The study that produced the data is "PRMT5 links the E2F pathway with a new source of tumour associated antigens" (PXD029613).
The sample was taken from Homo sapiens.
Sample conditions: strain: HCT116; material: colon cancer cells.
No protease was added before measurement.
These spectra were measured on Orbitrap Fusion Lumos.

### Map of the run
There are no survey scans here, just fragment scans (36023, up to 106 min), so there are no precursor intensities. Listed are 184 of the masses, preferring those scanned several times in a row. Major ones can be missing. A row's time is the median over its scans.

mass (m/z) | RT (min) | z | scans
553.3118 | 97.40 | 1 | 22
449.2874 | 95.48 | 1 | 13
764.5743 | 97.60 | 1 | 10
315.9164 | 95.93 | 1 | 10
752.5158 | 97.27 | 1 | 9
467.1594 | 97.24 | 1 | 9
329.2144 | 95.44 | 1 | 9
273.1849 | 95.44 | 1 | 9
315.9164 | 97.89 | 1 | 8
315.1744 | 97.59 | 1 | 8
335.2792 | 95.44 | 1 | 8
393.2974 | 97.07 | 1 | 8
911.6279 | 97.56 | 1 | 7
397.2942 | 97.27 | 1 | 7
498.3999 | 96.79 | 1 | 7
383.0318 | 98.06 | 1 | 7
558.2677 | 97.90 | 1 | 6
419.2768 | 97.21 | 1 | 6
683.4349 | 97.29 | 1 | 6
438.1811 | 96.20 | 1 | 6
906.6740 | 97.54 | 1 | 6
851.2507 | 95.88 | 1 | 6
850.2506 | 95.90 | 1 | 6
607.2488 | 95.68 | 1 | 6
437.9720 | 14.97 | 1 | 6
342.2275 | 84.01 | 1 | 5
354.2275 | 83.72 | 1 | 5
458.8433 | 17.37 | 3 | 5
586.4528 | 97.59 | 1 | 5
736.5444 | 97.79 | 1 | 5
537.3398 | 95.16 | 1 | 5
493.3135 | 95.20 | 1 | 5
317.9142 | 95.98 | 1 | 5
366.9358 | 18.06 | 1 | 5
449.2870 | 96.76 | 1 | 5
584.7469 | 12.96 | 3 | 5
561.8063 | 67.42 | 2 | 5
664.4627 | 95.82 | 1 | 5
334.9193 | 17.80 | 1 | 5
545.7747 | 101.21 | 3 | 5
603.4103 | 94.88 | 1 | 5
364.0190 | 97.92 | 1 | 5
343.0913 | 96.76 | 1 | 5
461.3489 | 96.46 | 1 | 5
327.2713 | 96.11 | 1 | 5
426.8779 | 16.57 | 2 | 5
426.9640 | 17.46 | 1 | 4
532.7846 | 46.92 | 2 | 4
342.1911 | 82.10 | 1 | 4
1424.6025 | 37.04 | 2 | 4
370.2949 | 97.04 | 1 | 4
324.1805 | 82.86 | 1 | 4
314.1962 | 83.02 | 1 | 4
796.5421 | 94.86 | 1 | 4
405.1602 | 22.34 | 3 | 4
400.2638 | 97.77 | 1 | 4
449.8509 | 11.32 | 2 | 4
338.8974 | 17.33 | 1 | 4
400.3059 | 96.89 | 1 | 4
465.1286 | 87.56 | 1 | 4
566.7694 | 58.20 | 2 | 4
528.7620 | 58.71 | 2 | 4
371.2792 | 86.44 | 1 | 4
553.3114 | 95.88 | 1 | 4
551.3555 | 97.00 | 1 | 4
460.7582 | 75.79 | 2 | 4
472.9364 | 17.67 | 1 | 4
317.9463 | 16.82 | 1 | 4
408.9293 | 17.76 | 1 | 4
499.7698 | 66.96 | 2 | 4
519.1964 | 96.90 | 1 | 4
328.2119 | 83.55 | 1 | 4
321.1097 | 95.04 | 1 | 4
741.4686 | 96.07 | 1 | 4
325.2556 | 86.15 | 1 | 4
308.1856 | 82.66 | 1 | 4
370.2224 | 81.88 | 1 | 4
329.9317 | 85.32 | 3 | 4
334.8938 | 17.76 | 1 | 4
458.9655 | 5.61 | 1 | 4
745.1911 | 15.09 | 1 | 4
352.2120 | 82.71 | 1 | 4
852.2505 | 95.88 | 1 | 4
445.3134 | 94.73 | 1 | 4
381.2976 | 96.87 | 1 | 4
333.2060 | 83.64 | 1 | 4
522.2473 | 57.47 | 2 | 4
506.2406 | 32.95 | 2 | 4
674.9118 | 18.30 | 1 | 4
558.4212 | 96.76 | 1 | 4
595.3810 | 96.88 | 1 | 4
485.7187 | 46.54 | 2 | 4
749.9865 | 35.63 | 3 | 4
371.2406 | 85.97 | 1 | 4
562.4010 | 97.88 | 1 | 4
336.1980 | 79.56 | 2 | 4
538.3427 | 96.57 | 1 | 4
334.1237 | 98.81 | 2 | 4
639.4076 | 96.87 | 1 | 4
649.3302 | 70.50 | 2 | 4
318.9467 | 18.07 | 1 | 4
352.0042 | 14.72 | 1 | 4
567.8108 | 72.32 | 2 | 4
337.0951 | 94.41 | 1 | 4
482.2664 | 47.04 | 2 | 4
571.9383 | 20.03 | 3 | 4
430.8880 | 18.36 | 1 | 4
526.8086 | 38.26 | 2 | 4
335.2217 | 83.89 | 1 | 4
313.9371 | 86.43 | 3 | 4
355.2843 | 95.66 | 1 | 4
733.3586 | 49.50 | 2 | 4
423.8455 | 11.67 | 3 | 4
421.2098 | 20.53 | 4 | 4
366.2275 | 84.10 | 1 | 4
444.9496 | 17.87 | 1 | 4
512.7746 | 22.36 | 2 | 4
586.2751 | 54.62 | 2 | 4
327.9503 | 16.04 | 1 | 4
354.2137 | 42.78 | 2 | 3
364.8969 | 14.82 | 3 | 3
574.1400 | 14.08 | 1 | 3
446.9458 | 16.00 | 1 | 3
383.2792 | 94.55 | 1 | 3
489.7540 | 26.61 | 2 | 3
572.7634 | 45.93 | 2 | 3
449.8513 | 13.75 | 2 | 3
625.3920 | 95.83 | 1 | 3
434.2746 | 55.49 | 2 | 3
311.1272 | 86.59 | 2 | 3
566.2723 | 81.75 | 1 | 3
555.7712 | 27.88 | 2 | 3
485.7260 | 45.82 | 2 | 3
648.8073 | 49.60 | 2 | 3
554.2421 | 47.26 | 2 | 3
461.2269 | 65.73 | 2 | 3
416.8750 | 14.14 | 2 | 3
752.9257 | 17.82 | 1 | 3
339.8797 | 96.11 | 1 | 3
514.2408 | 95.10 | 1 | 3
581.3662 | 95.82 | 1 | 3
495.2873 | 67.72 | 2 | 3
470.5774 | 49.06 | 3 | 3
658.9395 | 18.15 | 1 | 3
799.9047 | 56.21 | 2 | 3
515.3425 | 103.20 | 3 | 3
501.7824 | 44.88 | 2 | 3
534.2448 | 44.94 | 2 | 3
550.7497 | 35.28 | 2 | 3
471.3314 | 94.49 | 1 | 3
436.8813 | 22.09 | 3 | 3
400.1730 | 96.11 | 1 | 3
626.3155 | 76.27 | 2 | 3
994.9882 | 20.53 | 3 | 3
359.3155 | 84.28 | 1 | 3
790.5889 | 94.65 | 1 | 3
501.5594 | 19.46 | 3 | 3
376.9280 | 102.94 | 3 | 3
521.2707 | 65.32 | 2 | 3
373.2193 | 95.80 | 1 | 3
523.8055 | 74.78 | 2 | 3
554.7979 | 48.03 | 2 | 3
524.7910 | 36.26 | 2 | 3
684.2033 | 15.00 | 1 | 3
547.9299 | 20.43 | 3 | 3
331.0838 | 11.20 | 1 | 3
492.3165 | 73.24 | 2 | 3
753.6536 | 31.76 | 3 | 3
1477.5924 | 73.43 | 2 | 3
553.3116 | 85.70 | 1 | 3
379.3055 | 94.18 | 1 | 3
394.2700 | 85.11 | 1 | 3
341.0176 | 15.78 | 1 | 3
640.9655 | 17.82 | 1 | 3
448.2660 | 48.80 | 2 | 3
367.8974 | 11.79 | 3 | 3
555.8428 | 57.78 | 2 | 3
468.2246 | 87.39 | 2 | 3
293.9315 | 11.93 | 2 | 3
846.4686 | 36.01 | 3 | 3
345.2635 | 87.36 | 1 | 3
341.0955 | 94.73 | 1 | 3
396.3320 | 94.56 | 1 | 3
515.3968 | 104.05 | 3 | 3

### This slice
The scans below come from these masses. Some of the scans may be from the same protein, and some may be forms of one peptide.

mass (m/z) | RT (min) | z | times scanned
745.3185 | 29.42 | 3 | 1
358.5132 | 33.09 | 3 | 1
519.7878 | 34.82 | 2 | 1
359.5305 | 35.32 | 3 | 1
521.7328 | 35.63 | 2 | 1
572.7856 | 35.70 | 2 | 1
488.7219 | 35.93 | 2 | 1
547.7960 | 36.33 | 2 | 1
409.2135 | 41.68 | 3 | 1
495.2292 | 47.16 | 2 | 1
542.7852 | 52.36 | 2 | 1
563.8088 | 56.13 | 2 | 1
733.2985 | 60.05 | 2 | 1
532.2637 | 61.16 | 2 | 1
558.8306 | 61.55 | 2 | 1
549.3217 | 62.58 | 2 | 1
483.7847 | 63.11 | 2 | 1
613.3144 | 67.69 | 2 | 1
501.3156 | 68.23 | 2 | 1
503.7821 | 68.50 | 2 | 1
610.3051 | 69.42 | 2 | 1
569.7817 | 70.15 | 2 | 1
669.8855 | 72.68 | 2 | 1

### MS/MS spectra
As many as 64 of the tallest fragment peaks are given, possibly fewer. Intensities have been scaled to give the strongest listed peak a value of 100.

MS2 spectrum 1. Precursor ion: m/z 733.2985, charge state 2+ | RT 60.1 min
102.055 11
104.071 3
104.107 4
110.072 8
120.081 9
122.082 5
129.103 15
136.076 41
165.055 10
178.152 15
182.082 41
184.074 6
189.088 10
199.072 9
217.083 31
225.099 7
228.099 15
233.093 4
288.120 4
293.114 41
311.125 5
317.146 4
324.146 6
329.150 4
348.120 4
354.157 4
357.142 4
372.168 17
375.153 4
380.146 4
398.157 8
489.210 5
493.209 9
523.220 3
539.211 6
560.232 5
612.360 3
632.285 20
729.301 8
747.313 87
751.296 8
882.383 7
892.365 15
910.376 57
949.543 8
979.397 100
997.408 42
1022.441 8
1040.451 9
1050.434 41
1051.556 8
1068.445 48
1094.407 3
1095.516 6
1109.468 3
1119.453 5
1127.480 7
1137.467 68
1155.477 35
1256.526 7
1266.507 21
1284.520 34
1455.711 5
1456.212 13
Annotation: 182.082 = y1 +Y, 311.125 = y2 +E, 398.157 = y3 +S, 225.099 = b2 +HS, 372.168 = b3 +F, 632.285 = b5 +PY, 747.313 = b6 +D, 910.376 = b7 +Y, 997.408 = b8 +S, 1068.445 = b9 +A, 1155.477 = b10 +S, 1284.520 = b11 +E, 293.114 = y2-18, 380.146 = y3-18, 354.157 = b3-18, 729.301 = b6-18, 892.365 = b7-18, 979.397 = b8-18, 1050.434 = b9-18, 1137.467 = b10-18, 1266.507 = b11-18, 882.383 = a7, 1040.451 = a9, 1127.480 = a10, 1256.526 = a11, 189.088 = internal SE-28, 199.072 = internal SE-18, 217.083 = internal SE, 288.120 = internal ASE, 375.153 = internal SASE, 523.220 = internal FPYD, 102.055 = E immonium, 110.072 = H immonium, 120.081 = F immonium, 136.076 = Y immonium
Top hit: HSFPYDYSASEY
ID confidence: 99%
Runners-up: nothing close
From: Stearoyl-CoA desaturase (SCD, O00767)

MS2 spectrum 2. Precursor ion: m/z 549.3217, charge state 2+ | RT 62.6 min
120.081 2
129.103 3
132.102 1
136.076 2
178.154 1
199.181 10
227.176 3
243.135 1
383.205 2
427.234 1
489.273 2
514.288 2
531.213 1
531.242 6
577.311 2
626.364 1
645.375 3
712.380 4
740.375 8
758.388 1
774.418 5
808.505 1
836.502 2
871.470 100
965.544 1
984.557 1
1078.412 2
Annotation: 132.102 = y1 +L, 489.273 = y4 +PPY, 645.375 = y5 +R, 774.418 = y6 +E, 871.470 = y7 +P, 984.557 = y8 +L, 227.176 = b2 +LL, 427.234 = y7-18^2+, 199.181 = a2, 383.205 = internal PER, 577.311 = internal PERPP, 740.375 = internal PERPPY, 136.076 = Y immonium
Top hit: LLPERPPYL
ID confidence: 99%
Runners-up: nothing close
From: ERBB receptor feedback inhibitor 1 (ERRFI1, Q9UJM3)

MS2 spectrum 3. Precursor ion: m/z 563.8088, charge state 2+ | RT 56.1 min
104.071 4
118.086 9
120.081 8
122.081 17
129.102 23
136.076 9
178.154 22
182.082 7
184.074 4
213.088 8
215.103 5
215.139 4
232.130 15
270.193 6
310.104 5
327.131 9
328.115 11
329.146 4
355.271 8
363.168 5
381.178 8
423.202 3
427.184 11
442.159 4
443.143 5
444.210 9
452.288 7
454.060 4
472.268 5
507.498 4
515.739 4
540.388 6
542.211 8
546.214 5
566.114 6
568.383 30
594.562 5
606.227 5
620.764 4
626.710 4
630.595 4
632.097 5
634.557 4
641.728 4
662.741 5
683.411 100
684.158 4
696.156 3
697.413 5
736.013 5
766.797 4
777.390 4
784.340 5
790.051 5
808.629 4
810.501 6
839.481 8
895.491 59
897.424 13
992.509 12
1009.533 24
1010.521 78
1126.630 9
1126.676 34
Annotation: 118.086 = y1 +V, 232.130 = y2 +N, 444.210 = y4 +PD, 355.271 = b3 +KLL, 568.383 = b5 +NV, 683.411 = b6 +D, 895.491 = b8 +PD, 1009.533 = b9 +N, 215.103 = y2-17, 329.146 = y3-18, 427.184 = y4-17, 542.211 = y5-17, 452.288 = b4-17, 992.509 = b9-17, 540.388 = a5, 213.088 = internal DP, 327.131 = internal PDN, 328.115 = internal DPD, 442.159 = internal DPDN
Top hit: KLLNVDPDNV
ID confidence: 99%
Runners-up: nothing close
From: Growth arrest and DNA damage-inducible protein GADD45 alpha (GADD45A, P24522)

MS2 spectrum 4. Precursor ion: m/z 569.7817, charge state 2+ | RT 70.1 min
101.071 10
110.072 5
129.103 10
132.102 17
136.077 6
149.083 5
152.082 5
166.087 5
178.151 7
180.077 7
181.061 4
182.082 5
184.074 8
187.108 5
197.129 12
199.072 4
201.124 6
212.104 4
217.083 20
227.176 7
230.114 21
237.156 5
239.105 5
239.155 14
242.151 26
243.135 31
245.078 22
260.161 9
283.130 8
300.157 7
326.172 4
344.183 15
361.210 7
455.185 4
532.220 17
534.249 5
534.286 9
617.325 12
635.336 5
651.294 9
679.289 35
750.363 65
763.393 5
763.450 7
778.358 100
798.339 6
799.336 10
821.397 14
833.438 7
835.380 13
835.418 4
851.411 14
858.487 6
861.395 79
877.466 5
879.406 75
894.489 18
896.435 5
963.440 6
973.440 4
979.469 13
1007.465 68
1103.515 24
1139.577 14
Annotation: 132.102 = y1 +I, 260.161 = y2 +Q, 361.210 = y3 +T, 763.450 = y6 +RFV, 894.489 = y7 +M, 245.078 = b2 +DE, 532.220 = b4 +MR, 679.289 = b5 +F, 778.358 = b6 +V, 879.406 = b7 +T, 1007.465 = b8 +Q, 242.151 = y2-18, 243.135 = y2-17, 344.183 = y3-17, 877.466 = y7-17, 861.395 = b7-18, 217.083 = a2, 651.294 = a5, 750.363 = a6, 851.411 = a7, 979.469 = a8, 201.124 = internal VT, 212.104 = internal TQ-18, 230.114 = internal TQ, 534.286 = internal MRFV, 101.071 = Q immonium
Top hit: DEMRFVTQI
ID confidence: 99%
Runners-up: nothing close
From: Protein Jumonji (JARID2, Q92833)

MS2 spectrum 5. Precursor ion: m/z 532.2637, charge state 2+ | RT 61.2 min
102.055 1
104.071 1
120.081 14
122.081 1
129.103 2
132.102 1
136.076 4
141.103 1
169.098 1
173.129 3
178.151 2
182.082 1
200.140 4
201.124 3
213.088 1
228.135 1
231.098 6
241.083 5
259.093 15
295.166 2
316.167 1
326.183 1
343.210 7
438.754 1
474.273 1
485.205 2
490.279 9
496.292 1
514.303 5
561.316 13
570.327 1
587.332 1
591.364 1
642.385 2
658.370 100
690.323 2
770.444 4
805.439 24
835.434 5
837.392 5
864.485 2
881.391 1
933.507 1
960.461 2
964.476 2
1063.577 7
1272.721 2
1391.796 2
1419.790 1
Annotation: 343.210 = y3 +PRA, 490.279 = y4 +F, 561.316 = y5 +A, 658.370 = y6 +P, 805.439 = y7 +F, 259.093 = b2 +EE, 326.183 = y3-17, 241.083 = b2-18, 485.205 = b4-18, 102.055 = a1, 231.098 = a2, 141.103 = internal PA-28, 169.098 = internal PA, 316.167 = internal FPA, 120.081 = F immonium
Top hit: EEFPAFPRA
ID confidence: 99%
Runners-up: nothing close
From: Sorting nexin-15 (SNX15, Q9NRS6)

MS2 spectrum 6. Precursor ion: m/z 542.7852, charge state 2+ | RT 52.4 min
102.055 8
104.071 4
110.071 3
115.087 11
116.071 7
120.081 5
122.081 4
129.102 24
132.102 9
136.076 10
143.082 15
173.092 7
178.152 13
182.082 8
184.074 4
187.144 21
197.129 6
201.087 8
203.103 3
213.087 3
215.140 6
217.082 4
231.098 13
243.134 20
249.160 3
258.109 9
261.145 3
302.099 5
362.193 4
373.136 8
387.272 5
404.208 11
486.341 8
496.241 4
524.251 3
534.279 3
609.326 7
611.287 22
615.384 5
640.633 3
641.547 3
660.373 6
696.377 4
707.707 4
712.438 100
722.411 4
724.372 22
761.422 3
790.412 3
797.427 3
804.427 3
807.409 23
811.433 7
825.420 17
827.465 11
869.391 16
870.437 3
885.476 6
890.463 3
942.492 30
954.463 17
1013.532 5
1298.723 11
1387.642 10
Annotation: 132.102 = y1 +L, 387.272 = y3 +RV, 486.341 = y4 +V, 615.384 = y5 +E, 712.438 = y6 +P, 827.465 = y7 +D, 942.492 = y8 +D, 1013.532 = y9 +A, 143.082 = b2 +AA, 258.109 = b3 +D, 373.136 = b4 +D, 115.087 = a2, 534.279 = p-17^2+, 302.099 = internal ADD, 102.055 = E immonium
Top hit: AADDPEVRVL
ID confidence: 99%
Runners-up: nothing close
From: Ephrin-A1 (EFNA1, P20827)

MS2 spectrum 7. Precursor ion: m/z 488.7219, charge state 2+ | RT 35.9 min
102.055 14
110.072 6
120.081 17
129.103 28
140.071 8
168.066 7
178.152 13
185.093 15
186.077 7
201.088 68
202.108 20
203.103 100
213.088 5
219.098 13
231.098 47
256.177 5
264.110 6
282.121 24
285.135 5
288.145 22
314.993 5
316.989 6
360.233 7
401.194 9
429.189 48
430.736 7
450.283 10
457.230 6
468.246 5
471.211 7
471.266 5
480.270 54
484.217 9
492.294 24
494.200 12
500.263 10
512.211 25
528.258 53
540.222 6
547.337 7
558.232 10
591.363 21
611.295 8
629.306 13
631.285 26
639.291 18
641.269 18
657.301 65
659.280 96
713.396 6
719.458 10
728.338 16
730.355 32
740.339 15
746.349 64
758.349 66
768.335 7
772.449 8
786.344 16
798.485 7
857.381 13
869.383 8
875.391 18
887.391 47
Annotation: 219.098 = y2 +EA, 746.349 = y7, 875.391 = y8 +E, 231.098 = b2 +TE, 512.211 = b5 +GSH, 659.280 = b6 +F, 758.349 = b7 +V, 887.391 = b8 +E, 201.088 = y2-18, 728.338 = y7-18, 857.381 = y8-18, 429.189 = y8-18^2+, 213.088 = b2-18, 494.200 = b5-18, 641.269 = b6-18, 740.339 = b7-18, 869.383 = b8-18, 203.103 = a2, 484.217 = a5, 631.285 = a6, 730.355 = a7, 264.110 = internal GSH-18, 282.121 = internal GSH, 285.135 = internal HF, 102.055 = E immonium, 110.072 = H immonium, 120.081 = F immonium
Top hit: TEGSHFVEA
ID confidence: 99%
Runners-up: nothing close
From: Mitofusin-1 (MFN1, Q8IWA4)

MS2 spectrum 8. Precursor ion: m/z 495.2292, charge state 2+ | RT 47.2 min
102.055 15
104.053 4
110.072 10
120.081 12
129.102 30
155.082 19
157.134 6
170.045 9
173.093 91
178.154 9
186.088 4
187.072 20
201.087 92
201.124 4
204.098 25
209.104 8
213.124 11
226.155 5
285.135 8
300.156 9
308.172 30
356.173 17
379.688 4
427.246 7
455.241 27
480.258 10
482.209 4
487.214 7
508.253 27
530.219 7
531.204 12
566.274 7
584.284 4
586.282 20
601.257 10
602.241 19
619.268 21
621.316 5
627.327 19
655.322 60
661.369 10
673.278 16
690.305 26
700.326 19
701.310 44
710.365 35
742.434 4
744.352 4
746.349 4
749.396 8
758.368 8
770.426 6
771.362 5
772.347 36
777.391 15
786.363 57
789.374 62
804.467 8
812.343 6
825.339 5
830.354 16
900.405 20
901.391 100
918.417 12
Annotation: 204.098 = y2 +NA, 482.209 = y4 +FM, 619.268 = y5 +H, 690.305 = y6 +A, 789.374 = y7 +V, 918.417 = y8 +E, 201.087 = b2 +AE, 300.156 = b3 +V, 508.253 = b5 +AH, 655.322 = b6 +F, 786.363 = b7 +M, 900.405 = b8 +N, 186.088 = y2-18, 187.072 = y2-17, 602.241 = y5-17, 673.278 = y6-17, 772.347 = y7-17, 901.391 = y8-17, 173.093 = a2, 480.258 = a5, 627.327 = a6, 758.368 = a7, 209.104 = internal AH, 285.135 = internal HF, 308.172 = internal VAH, 356.173 = internal AHF, 455.241 = internal VAHF, 487.214 = internal AHFM, 530.219 = internal HFMN, 102.055 = E immonium, 104.053 = M immonium, 110.072 = H immonium, 120.081 = F immonium
Top hit: AEVAHFMNA
ID confidence: 99%
Runners-up: nothing close
From: 5'-nucleotidase (NT5E, P21589)

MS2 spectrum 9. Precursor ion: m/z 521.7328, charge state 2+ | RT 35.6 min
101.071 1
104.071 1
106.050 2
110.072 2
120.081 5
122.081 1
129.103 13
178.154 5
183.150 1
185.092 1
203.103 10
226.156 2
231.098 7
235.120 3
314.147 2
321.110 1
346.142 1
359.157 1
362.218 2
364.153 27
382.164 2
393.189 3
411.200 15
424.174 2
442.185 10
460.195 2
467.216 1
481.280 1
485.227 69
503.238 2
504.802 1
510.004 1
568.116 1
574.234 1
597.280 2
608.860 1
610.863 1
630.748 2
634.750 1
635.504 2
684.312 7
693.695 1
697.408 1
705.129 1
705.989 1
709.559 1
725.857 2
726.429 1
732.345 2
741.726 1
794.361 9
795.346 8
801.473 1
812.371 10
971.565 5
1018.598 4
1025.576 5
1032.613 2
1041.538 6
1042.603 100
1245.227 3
Annotation: 314.147 = y3 +HSA, 411.200 = y4 +P, 597.280 = y5 +W, 684.312 = y6 +S, 812.371 = y7 +Q, 231.098 = b2 +TE, 359.157 = b3 +Q, 393.189 = y4-18, 794.361 = y7-18, 795.346 = y7-17, 203.103 = a2, 101.071 = Q immonium, 110.072 = H immonium
Top hit: TEQSWPHSA
ID confidence: 99%
Runners-up: nothing close
From: Serine/threonine-protein kinase LMTK2 (LMTK2, Q8IWU2)

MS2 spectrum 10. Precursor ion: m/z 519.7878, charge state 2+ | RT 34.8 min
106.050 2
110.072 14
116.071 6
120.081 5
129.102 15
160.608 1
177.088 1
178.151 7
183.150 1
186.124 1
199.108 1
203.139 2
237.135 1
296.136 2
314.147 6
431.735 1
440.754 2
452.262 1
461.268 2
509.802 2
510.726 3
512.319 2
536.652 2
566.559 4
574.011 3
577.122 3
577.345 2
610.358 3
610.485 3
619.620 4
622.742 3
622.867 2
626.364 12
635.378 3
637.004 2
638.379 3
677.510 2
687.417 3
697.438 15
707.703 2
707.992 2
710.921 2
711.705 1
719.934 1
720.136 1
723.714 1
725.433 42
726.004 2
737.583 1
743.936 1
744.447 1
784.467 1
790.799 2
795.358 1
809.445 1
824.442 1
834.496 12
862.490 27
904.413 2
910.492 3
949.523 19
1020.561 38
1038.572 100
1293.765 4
Annotation: 177.088 = y2 +SA, 314.147 = y3 +H, 512.319 = b4, 626.364 = b5 +N, 725.433 = b6 +V, 862.490 = b7 +H, 949.523 = b8 +S, 296.136 = y3-18, 697.438 = a6, 834.496 = a7, 1038.572 = p, 110.072 = H immonium
Top hit: RELLNVHSA
ID confidence: 99%
Runners-up: nothing close
From: Abnormal spindle-like microcephaly-associated protein (ASPM, Q8IZT6)

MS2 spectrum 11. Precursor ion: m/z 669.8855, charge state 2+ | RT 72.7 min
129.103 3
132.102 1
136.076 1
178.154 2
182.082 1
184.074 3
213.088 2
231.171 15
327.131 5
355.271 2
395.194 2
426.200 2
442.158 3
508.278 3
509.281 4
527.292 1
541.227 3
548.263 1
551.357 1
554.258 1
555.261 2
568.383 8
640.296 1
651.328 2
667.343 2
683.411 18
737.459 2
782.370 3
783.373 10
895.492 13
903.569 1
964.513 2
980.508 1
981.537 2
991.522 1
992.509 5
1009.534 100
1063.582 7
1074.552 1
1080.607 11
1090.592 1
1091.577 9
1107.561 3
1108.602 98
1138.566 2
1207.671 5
Relative to scan 3, this peptide measures about 212.15 Da heavier. Shared peaks include that scan's b3, b5, b6, b8 and b9.
Annotation: 132.102 = y1 +L, 231.171 = y2 +V, 355.271 = b3 +KLL, 568.383 = b5 +NV, 683.411 = b6 +D, 895.492 = b8 +PD, 1009.534 = b9 +N, 1108.602 = b10 +V, 1207.671 = b11 +V, 551.357 = b5-17, 991.522 = b9-18, 992.509 = b9-17, 1090.592 = b10-18, 1091.577 = b10-17, 981.537 = a9, 1080.607 = a10, 213.088 = internal DP, 327.131 = internal PDN, 426.200 = internal NVDP, 442.158 = internal DPDN
Top hit: KLLNVDPDNVVL
ID confidence: 99%
Runners-up: nothing close
From: Growth arrest and DNA damage-inducible protein GADD45 alpha (GADD45A, P24522)

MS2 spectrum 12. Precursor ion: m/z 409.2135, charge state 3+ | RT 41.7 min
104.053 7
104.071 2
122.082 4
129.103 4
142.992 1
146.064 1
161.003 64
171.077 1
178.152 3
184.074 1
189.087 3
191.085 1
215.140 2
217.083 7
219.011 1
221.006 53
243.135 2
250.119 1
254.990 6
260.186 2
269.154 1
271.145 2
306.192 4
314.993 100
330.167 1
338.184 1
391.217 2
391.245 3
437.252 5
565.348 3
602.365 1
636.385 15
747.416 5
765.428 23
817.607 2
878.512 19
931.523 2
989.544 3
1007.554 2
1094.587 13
Annotation: 338.184 = y2 +RY, 437.252 = y3 +V, 565.348 = y4 +K, 636.385 = y5 +A, 765.428 = y6 +E, 878.512 = y7 +I, 1007.554 = y8 +E, 1094.587 = y9 +S, 747.416 = y6-18, 989.544 = y8-18, 191.085 = a2, 330.167 = internal SEI, 104.053 = M immonium
Top hit: MSEIEAKVRY
ID confidence: 99%
Runners-up: nothing close
From: Talin-1 (TLN1, Q9Y490)

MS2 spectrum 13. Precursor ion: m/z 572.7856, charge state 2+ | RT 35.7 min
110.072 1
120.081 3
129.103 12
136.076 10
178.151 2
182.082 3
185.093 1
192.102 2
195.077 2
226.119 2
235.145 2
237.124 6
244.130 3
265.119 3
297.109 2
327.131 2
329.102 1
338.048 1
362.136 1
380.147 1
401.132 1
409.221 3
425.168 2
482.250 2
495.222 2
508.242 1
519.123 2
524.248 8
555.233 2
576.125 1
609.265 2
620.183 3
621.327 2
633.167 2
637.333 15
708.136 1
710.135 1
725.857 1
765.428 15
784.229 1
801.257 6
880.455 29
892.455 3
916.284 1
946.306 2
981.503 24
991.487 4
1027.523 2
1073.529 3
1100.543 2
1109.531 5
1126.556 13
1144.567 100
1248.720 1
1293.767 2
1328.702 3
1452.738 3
Annotation: 409.221 = y3 +RYA, 524.248 = y4 +D, 637.333 = y5 +I, 765.428 = y6 +K, 880.455 = y7 +D, 981.503 = y8 +T, 265.119 = b2 +YT, 380.147 = b3 +D, 508.242 = b4 +K, 621.327 = b5 +I, 892.455 = b7 +DR, 482.250 = y8-18^2+, 362.136 = b3-18, 237.124 = a2, 1144.567 = p, 136.076 = Y immonium
Top hit: YTDKIDRYA
ID confidence: 99%
Runners-up: nothing close
From: Tetraspanin-4 (TSPAN4, O14817)

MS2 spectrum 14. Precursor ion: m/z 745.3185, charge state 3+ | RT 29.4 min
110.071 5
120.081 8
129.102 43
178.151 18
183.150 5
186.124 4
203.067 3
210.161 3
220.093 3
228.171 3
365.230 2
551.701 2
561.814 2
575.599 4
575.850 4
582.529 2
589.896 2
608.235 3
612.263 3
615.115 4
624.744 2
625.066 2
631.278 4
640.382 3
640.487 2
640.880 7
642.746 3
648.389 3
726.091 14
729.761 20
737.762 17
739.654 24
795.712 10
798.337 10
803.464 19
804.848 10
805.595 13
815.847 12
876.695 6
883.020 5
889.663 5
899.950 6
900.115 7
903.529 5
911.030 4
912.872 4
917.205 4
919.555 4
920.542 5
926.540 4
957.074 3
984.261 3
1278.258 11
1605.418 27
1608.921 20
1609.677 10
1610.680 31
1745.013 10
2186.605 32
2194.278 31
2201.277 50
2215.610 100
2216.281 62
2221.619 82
Annotation: nothing assigned
Top hit: unassigned

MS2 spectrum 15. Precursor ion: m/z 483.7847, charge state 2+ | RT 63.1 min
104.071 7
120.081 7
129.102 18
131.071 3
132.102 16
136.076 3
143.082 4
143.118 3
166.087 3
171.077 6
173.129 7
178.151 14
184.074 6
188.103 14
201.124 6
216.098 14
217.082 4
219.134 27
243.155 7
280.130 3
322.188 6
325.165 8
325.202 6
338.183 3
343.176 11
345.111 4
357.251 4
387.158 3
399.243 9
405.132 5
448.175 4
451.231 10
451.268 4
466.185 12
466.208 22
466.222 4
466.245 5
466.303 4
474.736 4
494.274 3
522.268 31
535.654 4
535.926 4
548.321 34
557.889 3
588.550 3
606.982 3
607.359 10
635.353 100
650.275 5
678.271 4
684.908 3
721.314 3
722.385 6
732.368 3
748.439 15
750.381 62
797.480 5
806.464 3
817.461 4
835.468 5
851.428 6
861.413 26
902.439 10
Annotation: 132.102 = y1 +I, 219.134 = y2 +S, 322.188 = b3 +ALH, 451.231 = b4 +E, 522.268 = b5 +A, 635.353 = b6 +I, 748.439 = b7 +L, 835.468 = b8 +S, 201.124 = y2-18, 817.461 = b8-18, 494.274 = a5, 607.359 = a6
Top hit: ALHEAILSI
ID confidence: 95%
Runners-up: nothing close
From: Oxysterol-binding protein-related protein 5 (OSBPL5, Q9H0X9)
Probably mixed in: NTDSPLRY [z=2] - 216.098 = b2, 338.183 = y2, 451.268 = y3, 548.321 = y4, 750.381 = y6, 851.428 = y7

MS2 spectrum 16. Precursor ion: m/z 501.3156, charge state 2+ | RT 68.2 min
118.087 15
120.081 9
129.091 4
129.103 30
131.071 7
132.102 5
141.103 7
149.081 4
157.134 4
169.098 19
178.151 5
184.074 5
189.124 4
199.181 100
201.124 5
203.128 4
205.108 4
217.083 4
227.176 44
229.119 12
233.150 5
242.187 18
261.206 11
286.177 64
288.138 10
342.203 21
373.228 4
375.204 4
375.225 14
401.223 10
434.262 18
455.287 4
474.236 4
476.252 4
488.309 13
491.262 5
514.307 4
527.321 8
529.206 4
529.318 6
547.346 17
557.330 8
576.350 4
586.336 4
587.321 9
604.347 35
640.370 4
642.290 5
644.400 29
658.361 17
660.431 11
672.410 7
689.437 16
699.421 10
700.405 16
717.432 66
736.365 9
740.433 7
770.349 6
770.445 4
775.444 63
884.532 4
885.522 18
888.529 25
Annotation: 118.087 = y1 +V, 434.262 = y4 +KST, 547.346 = y5 +I, 660.431 = y6 +I, 227.176 = b2 +LL, 342.203 = b3 +D, 455.287 = b4 +I, 201.124 = y2-18, 199.181 = a2
Top hit: LLDIIKSTV
ID confidence: 99%
Runners-up: nothing close
From: Polyphosphoinositide phosphatase (FIG4, Q92562)

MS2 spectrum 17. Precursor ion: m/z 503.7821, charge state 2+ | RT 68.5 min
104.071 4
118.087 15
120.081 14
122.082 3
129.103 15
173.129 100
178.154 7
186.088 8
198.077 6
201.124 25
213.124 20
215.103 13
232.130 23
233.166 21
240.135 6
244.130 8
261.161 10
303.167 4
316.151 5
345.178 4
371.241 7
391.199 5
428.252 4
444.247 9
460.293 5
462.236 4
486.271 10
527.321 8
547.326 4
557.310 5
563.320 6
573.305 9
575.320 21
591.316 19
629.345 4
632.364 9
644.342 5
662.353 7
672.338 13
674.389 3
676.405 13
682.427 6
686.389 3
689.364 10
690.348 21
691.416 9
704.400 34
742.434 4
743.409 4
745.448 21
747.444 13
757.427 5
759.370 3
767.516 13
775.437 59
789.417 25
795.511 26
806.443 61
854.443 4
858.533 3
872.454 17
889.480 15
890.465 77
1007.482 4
Annotation: 118.087 = y1 +V, 232.130 = y2 +N, 303.167 = y3 +A, 563.320 = y5 +FL, 691.416 = y6 +K, 806.443 = y7 +D, 201.124 = b2 +SL, 316.151 = b3 +D, 444.247 = b4 +K, 591.316 = b5 +F, 704.400 = b6 +L, 775.437 = b7 +A, 889.480 = b8 +N, 215.103 = y2-17, 674.389 = y6-17, 789.417 = y7-17, 573.305 = b5-18, 686.389 = b6-18, 757.427 = b7-18, 872.454 = b8-17, 173.129 = a2, 676.405 = a6, 747.444 = a7, 186.088 = internal AN, 233.166 = internal FL-28, 244.130 = internal DK, 261.161 = internal FL, 391.199 = internal DKF, 460.293 = internal KFLA, 120.081 = F immonium
Top hit: SLDKFLANV
ID confidence: 99%
Runners-up: nothing close
From: Hemoglobin subunit alpha (HBA, P01966, Bos taurus) (or a close relative), a common contaminant

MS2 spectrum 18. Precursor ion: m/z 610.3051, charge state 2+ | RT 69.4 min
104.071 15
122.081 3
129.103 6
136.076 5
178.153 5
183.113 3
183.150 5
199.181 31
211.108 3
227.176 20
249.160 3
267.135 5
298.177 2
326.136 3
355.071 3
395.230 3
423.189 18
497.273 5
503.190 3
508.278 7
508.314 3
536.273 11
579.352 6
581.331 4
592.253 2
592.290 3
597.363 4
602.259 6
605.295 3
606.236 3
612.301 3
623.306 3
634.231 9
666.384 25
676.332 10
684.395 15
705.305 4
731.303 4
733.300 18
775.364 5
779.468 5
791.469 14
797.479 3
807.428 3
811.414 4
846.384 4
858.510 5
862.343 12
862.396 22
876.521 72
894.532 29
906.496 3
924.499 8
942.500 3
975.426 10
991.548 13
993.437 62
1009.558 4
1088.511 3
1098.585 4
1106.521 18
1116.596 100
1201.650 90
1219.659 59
Annotation: 497.273 = y4, 612.301 = y5 +D, 775.364 = y6 +Y, 862.396 = y7 +S, 993.437 = y8 +M, 1106.521 = y9 +L, 227.176 = b2 +IL, 1088.511 = b9, 975.426 = y8-18, 199.181 = a2, 503.190 = internal SYDH, 136.076 = Y immonium
Top hit: ILMSYDHVEL
ID confidence: 99%
Runners-up: nothing close
From: WW domain-binding protein 2 (WBP2, Q969T9)

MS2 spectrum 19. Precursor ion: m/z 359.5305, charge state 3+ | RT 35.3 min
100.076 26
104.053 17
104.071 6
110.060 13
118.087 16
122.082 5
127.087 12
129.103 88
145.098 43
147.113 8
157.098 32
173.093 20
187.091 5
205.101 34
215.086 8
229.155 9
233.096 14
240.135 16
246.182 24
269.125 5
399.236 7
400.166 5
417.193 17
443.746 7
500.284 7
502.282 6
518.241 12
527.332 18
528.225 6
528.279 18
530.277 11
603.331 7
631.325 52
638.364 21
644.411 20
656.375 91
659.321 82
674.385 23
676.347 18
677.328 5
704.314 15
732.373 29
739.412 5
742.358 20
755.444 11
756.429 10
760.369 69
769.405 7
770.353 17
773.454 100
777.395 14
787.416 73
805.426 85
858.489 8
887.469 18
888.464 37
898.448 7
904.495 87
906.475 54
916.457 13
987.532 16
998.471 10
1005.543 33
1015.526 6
Annotation: 118.087 = y1 +V, 246.182 = y2 +K, 644.411 = y5 +RLE, 773.454 = y6 +E, 904.495 = y7 +M, 1005.543 = y8 +T, 173.093 = b2 +AT, 100.076 = y1-18, 229.155 = y2-17, 755.444 = y6-18, 756.429 = y6-17, 887.469 = y7-17, 443.746 = y7-18^2+, 987.532 = y8-18, 145.098 = a2, 399.236 = internal ERL, 417.193 = internal MER, 518.241 = internal TMER, 527.332 = internal RLEK, 528.279 = internal ERLE, 530.277 = internal MERL, 104.053 = M immonium
Top hit: ATMERLEKV
ID confidence: 99%
Runners-up: nothing close
From: Alpha-catulin (CTNNAL1, Q9UBT7)

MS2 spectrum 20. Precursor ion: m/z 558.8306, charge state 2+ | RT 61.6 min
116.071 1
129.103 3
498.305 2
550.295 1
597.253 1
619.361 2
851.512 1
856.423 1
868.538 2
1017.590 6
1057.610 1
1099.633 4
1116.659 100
Annotation: 619.361 = y5, 498.305 = b4, 868.538 = b7 +TLR, 851.512 = b7-17, 1116.659 = p
Top hit: RLIDTLRMV
ID confidence: 90%
Runners-up: nothing close
From: 26S proteasome non-ATPase regulatory subunit 12 (PSMD12, O00232)

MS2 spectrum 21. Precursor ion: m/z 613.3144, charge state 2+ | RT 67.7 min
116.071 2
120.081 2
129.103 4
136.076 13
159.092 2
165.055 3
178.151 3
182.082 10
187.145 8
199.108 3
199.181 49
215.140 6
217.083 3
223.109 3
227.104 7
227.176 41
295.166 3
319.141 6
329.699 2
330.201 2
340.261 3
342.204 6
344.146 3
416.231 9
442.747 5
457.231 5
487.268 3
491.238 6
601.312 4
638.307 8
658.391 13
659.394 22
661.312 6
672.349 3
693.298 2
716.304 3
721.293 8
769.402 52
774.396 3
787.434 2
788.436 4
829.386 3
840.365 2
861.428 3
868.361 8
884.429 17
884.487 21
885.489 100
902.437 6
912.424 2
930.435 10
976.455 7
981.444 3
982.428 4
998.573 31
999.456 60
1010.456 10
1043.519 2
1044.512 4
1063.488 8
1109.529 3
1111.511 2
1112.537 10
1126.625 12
Annotation: 416.231 = y3 +HFI, 487.268 = y4 +A, 601.312 = y5 +N, 672.349 = y6 +A, 769.402 = y7 +P, 884.429 = y8 +D, 999.456 = y9 +D, 1112.537 = y10 +L, 227.176 = b2 +LL, 342.204 = b3 +D, 457.231 = b4 +D, 981.444 = y9-18, 982.428 = y9-17, 930.435 = b9-17, 199.181 = a2, 344.146 = internal LDD, 491.238 = internal PANAH, 638.307 = internal PANAHF, 120.081 = F immonium
Top hit: LLDDPANAHFI
ID confidence: 99%
Runners-up: nothing close
From: ETS translocation variant 5 (ETV5, P41161)
Probably mixed in: ILLPEPSIRSV [z=2] - 340.261 = b3, 658.391 = y6, 787.434 = y7, 884.487 = y8

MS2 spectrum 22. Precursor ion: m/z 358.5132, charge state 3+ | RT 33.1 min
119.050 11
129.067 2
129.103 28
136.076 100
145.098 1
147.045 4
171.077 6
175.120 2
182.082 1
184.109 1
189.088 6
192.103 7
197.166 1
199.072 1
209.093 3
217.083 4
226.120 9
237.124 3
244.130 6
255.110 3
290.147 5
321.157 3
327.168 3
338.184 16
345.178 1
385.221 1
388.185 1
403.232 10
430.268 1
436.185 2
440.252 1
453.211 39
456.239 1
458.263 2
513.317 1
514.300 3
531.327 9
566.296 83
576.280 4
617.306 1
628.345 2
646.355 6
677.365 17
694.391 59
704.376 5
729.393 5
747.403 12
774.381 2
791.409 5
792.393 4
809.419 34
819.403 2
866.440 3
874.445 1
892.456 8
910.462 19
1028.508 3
Compared with scan 13, this peptide measures about 71.04 Da lighter. Recurring here: that scan's b7. Shifted by that mass: that scan's y3 to 338.184 (y2 here), y4 to 453.211 (y3 here), y5 to 566.296 (y4 here), y6 to 694.391 (y5 here), y7 to 809.419 (y6 here).
Annotation: 182.082 = y1 +Y, 338.184 = y2 +R, 453.211 = y3 +D, 566.296 = y4 +I, 694.391 = y5 +K, 809.419 = y6 +D, 910.462 = y7 +T, 892.456 = b7, 321.157 = y2-17, 436.185 = y3-17, 677.365 = y5-17, 791.409 = y6-18, 792.393 = y6-17, 874.445 = b7-18, 237.124 = a2, 189.088 = internal TD-28, 199.072 = internal TD-18, 217.083 = internal TD, 244.130 = internal DK, 327.168 = internal TDK-18, 345.178 = internal TDK, 385.221 = internal IDR, 458.263 = internal TDKI, 513.317 = internal KIDR, 136.076 = Y immonium
Top hit: YTDKIDRY
ID confidence: 99%
Runners-up: nothing close
From: Tetraspanin-4 (TSPAN4, O14817)

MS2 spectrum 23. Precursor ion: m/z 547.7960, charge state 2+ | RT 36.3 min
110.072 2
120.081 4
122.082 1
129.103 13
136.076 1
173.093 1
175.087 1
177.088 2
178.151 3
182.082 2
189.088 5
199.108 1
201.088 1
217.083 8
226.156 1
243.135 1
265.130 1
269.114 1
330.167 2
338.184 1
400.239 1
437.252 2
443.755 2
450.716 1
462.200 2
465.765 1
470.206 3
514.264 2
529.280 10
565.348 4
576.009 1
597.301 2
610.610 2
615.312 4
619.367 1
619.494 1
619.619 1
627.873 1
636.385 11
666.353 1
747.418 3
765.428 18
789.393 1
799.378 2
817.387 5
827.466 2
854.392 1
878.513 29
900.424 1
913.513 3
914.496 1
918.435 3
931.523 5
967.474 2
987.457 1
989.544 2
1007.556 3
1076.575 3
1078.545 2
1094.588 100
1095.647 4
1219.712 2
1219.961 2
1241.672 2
Compared with scan 12, this peptide measures about 131.04 Da lighter. Recurring here: that scan's y2, y3, y4, y5, y6, y7 and y8.
Annotation: 182.082 = y1 +Y, 338.184 = y2 +R, 437.252 = y3 +V, 565.348 = y4 +K, 636.385 = y5 +A, 765.428 = y6 +E, 878.513 = y7 +I, 1007.556 = y8 +E, 217.083 = b2 +SE, 330.167 = b3 +I, 913.513 = b8, 747.418 = y6-18, 989.544 = y8-18, 189.088 = a2, 1094.588 = p, 136.076 = Y immonium
Top hit: SEIEAKVRY
ID confidence: 99%
Runners-up: nothing close
From: Talin-1 (TLN1, Q9Y490)

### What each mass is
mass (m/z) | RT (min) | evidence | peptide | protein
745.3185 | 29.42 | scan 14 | unassigned | -
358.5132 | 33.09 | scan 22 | YTDKIDRY | TSPAN4
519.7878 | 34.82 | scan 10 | RELLNVHSA | ASPM
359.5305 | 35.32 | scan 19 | ATMERLEKV | CTNNAL1
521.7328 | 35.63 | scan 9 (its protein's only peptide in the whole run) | TEQSWPHSA | LMTK2 (rests on one peptide)
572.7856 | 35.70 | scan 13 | YTDKIDRYA | TSPAN4
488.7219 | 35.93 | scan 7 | TEGSHFVEA | MFN1
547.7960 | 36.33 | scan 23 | SEIEAKVRY | TLN1
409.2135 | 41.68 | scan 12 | MSEIEAKVRY | TLN1
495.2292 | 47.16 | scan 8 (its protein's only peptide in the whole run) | AEVAHFMNA | NT5E (rests on one peptide)
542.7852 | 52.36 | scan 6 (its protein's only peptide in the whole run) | AADDPEVRVL | EFNA1 (rests on one peptide)
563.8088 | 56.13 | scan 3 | KLLNVDPDNV | GADD45A
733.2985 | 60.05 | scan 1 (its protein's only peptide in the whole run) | HSFPYDYSASEY | SCD (rests on one peptide)
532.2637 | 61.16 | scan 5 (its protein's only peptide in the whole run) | EEFPAFPRA | SNX15 (rests on one peptide)
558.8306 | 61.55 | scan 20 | RLIDTLRMV | PSMD12
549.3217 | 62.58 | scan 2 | LLPERPPYL | ERRFI1
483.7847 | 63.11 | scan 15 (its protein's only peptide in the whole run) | ALHEAILSI | OSBPL5 (rests on one peptide)
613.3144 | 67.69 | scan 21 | LLDDPANAHFI | ETV5
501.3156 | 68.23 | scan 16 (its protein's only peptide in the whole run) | LLDIIKSTV | FIG4 (rests on one peptide)
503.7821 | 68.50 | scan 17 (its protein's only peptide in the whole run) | SLDKFLANV | HBA of Bos taurus (or a close relative), a contaminant (rests on one peptide)
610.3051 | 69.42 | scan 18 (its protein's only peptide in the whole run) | ILMSYDHVEL | WBP2 (rests on one peptide)
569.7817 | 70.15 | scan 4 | DEMRFVTQI | JARID2
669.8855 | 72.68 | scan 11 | KLLNVDPDNVVL | GADD45A

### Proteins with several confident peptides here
- Scans 3 and 11: 2 peptides of Growth arrest and DNA damage-inducible protein GADD45 alpha (GADD45A, P24522). These scans cover residues 45-56 of its 165 residues.
- Scans 12 and 23: 2 peptides of Talin-1 (TLN1, Q9Y490). These scans cover residues 289-298 of its 2541 residues.
- Scans 13 and 22: 2 peptides of Tetraspanin-4 (TSPAN4, O14817). These scans cover residues 107-115 of its 238 residues.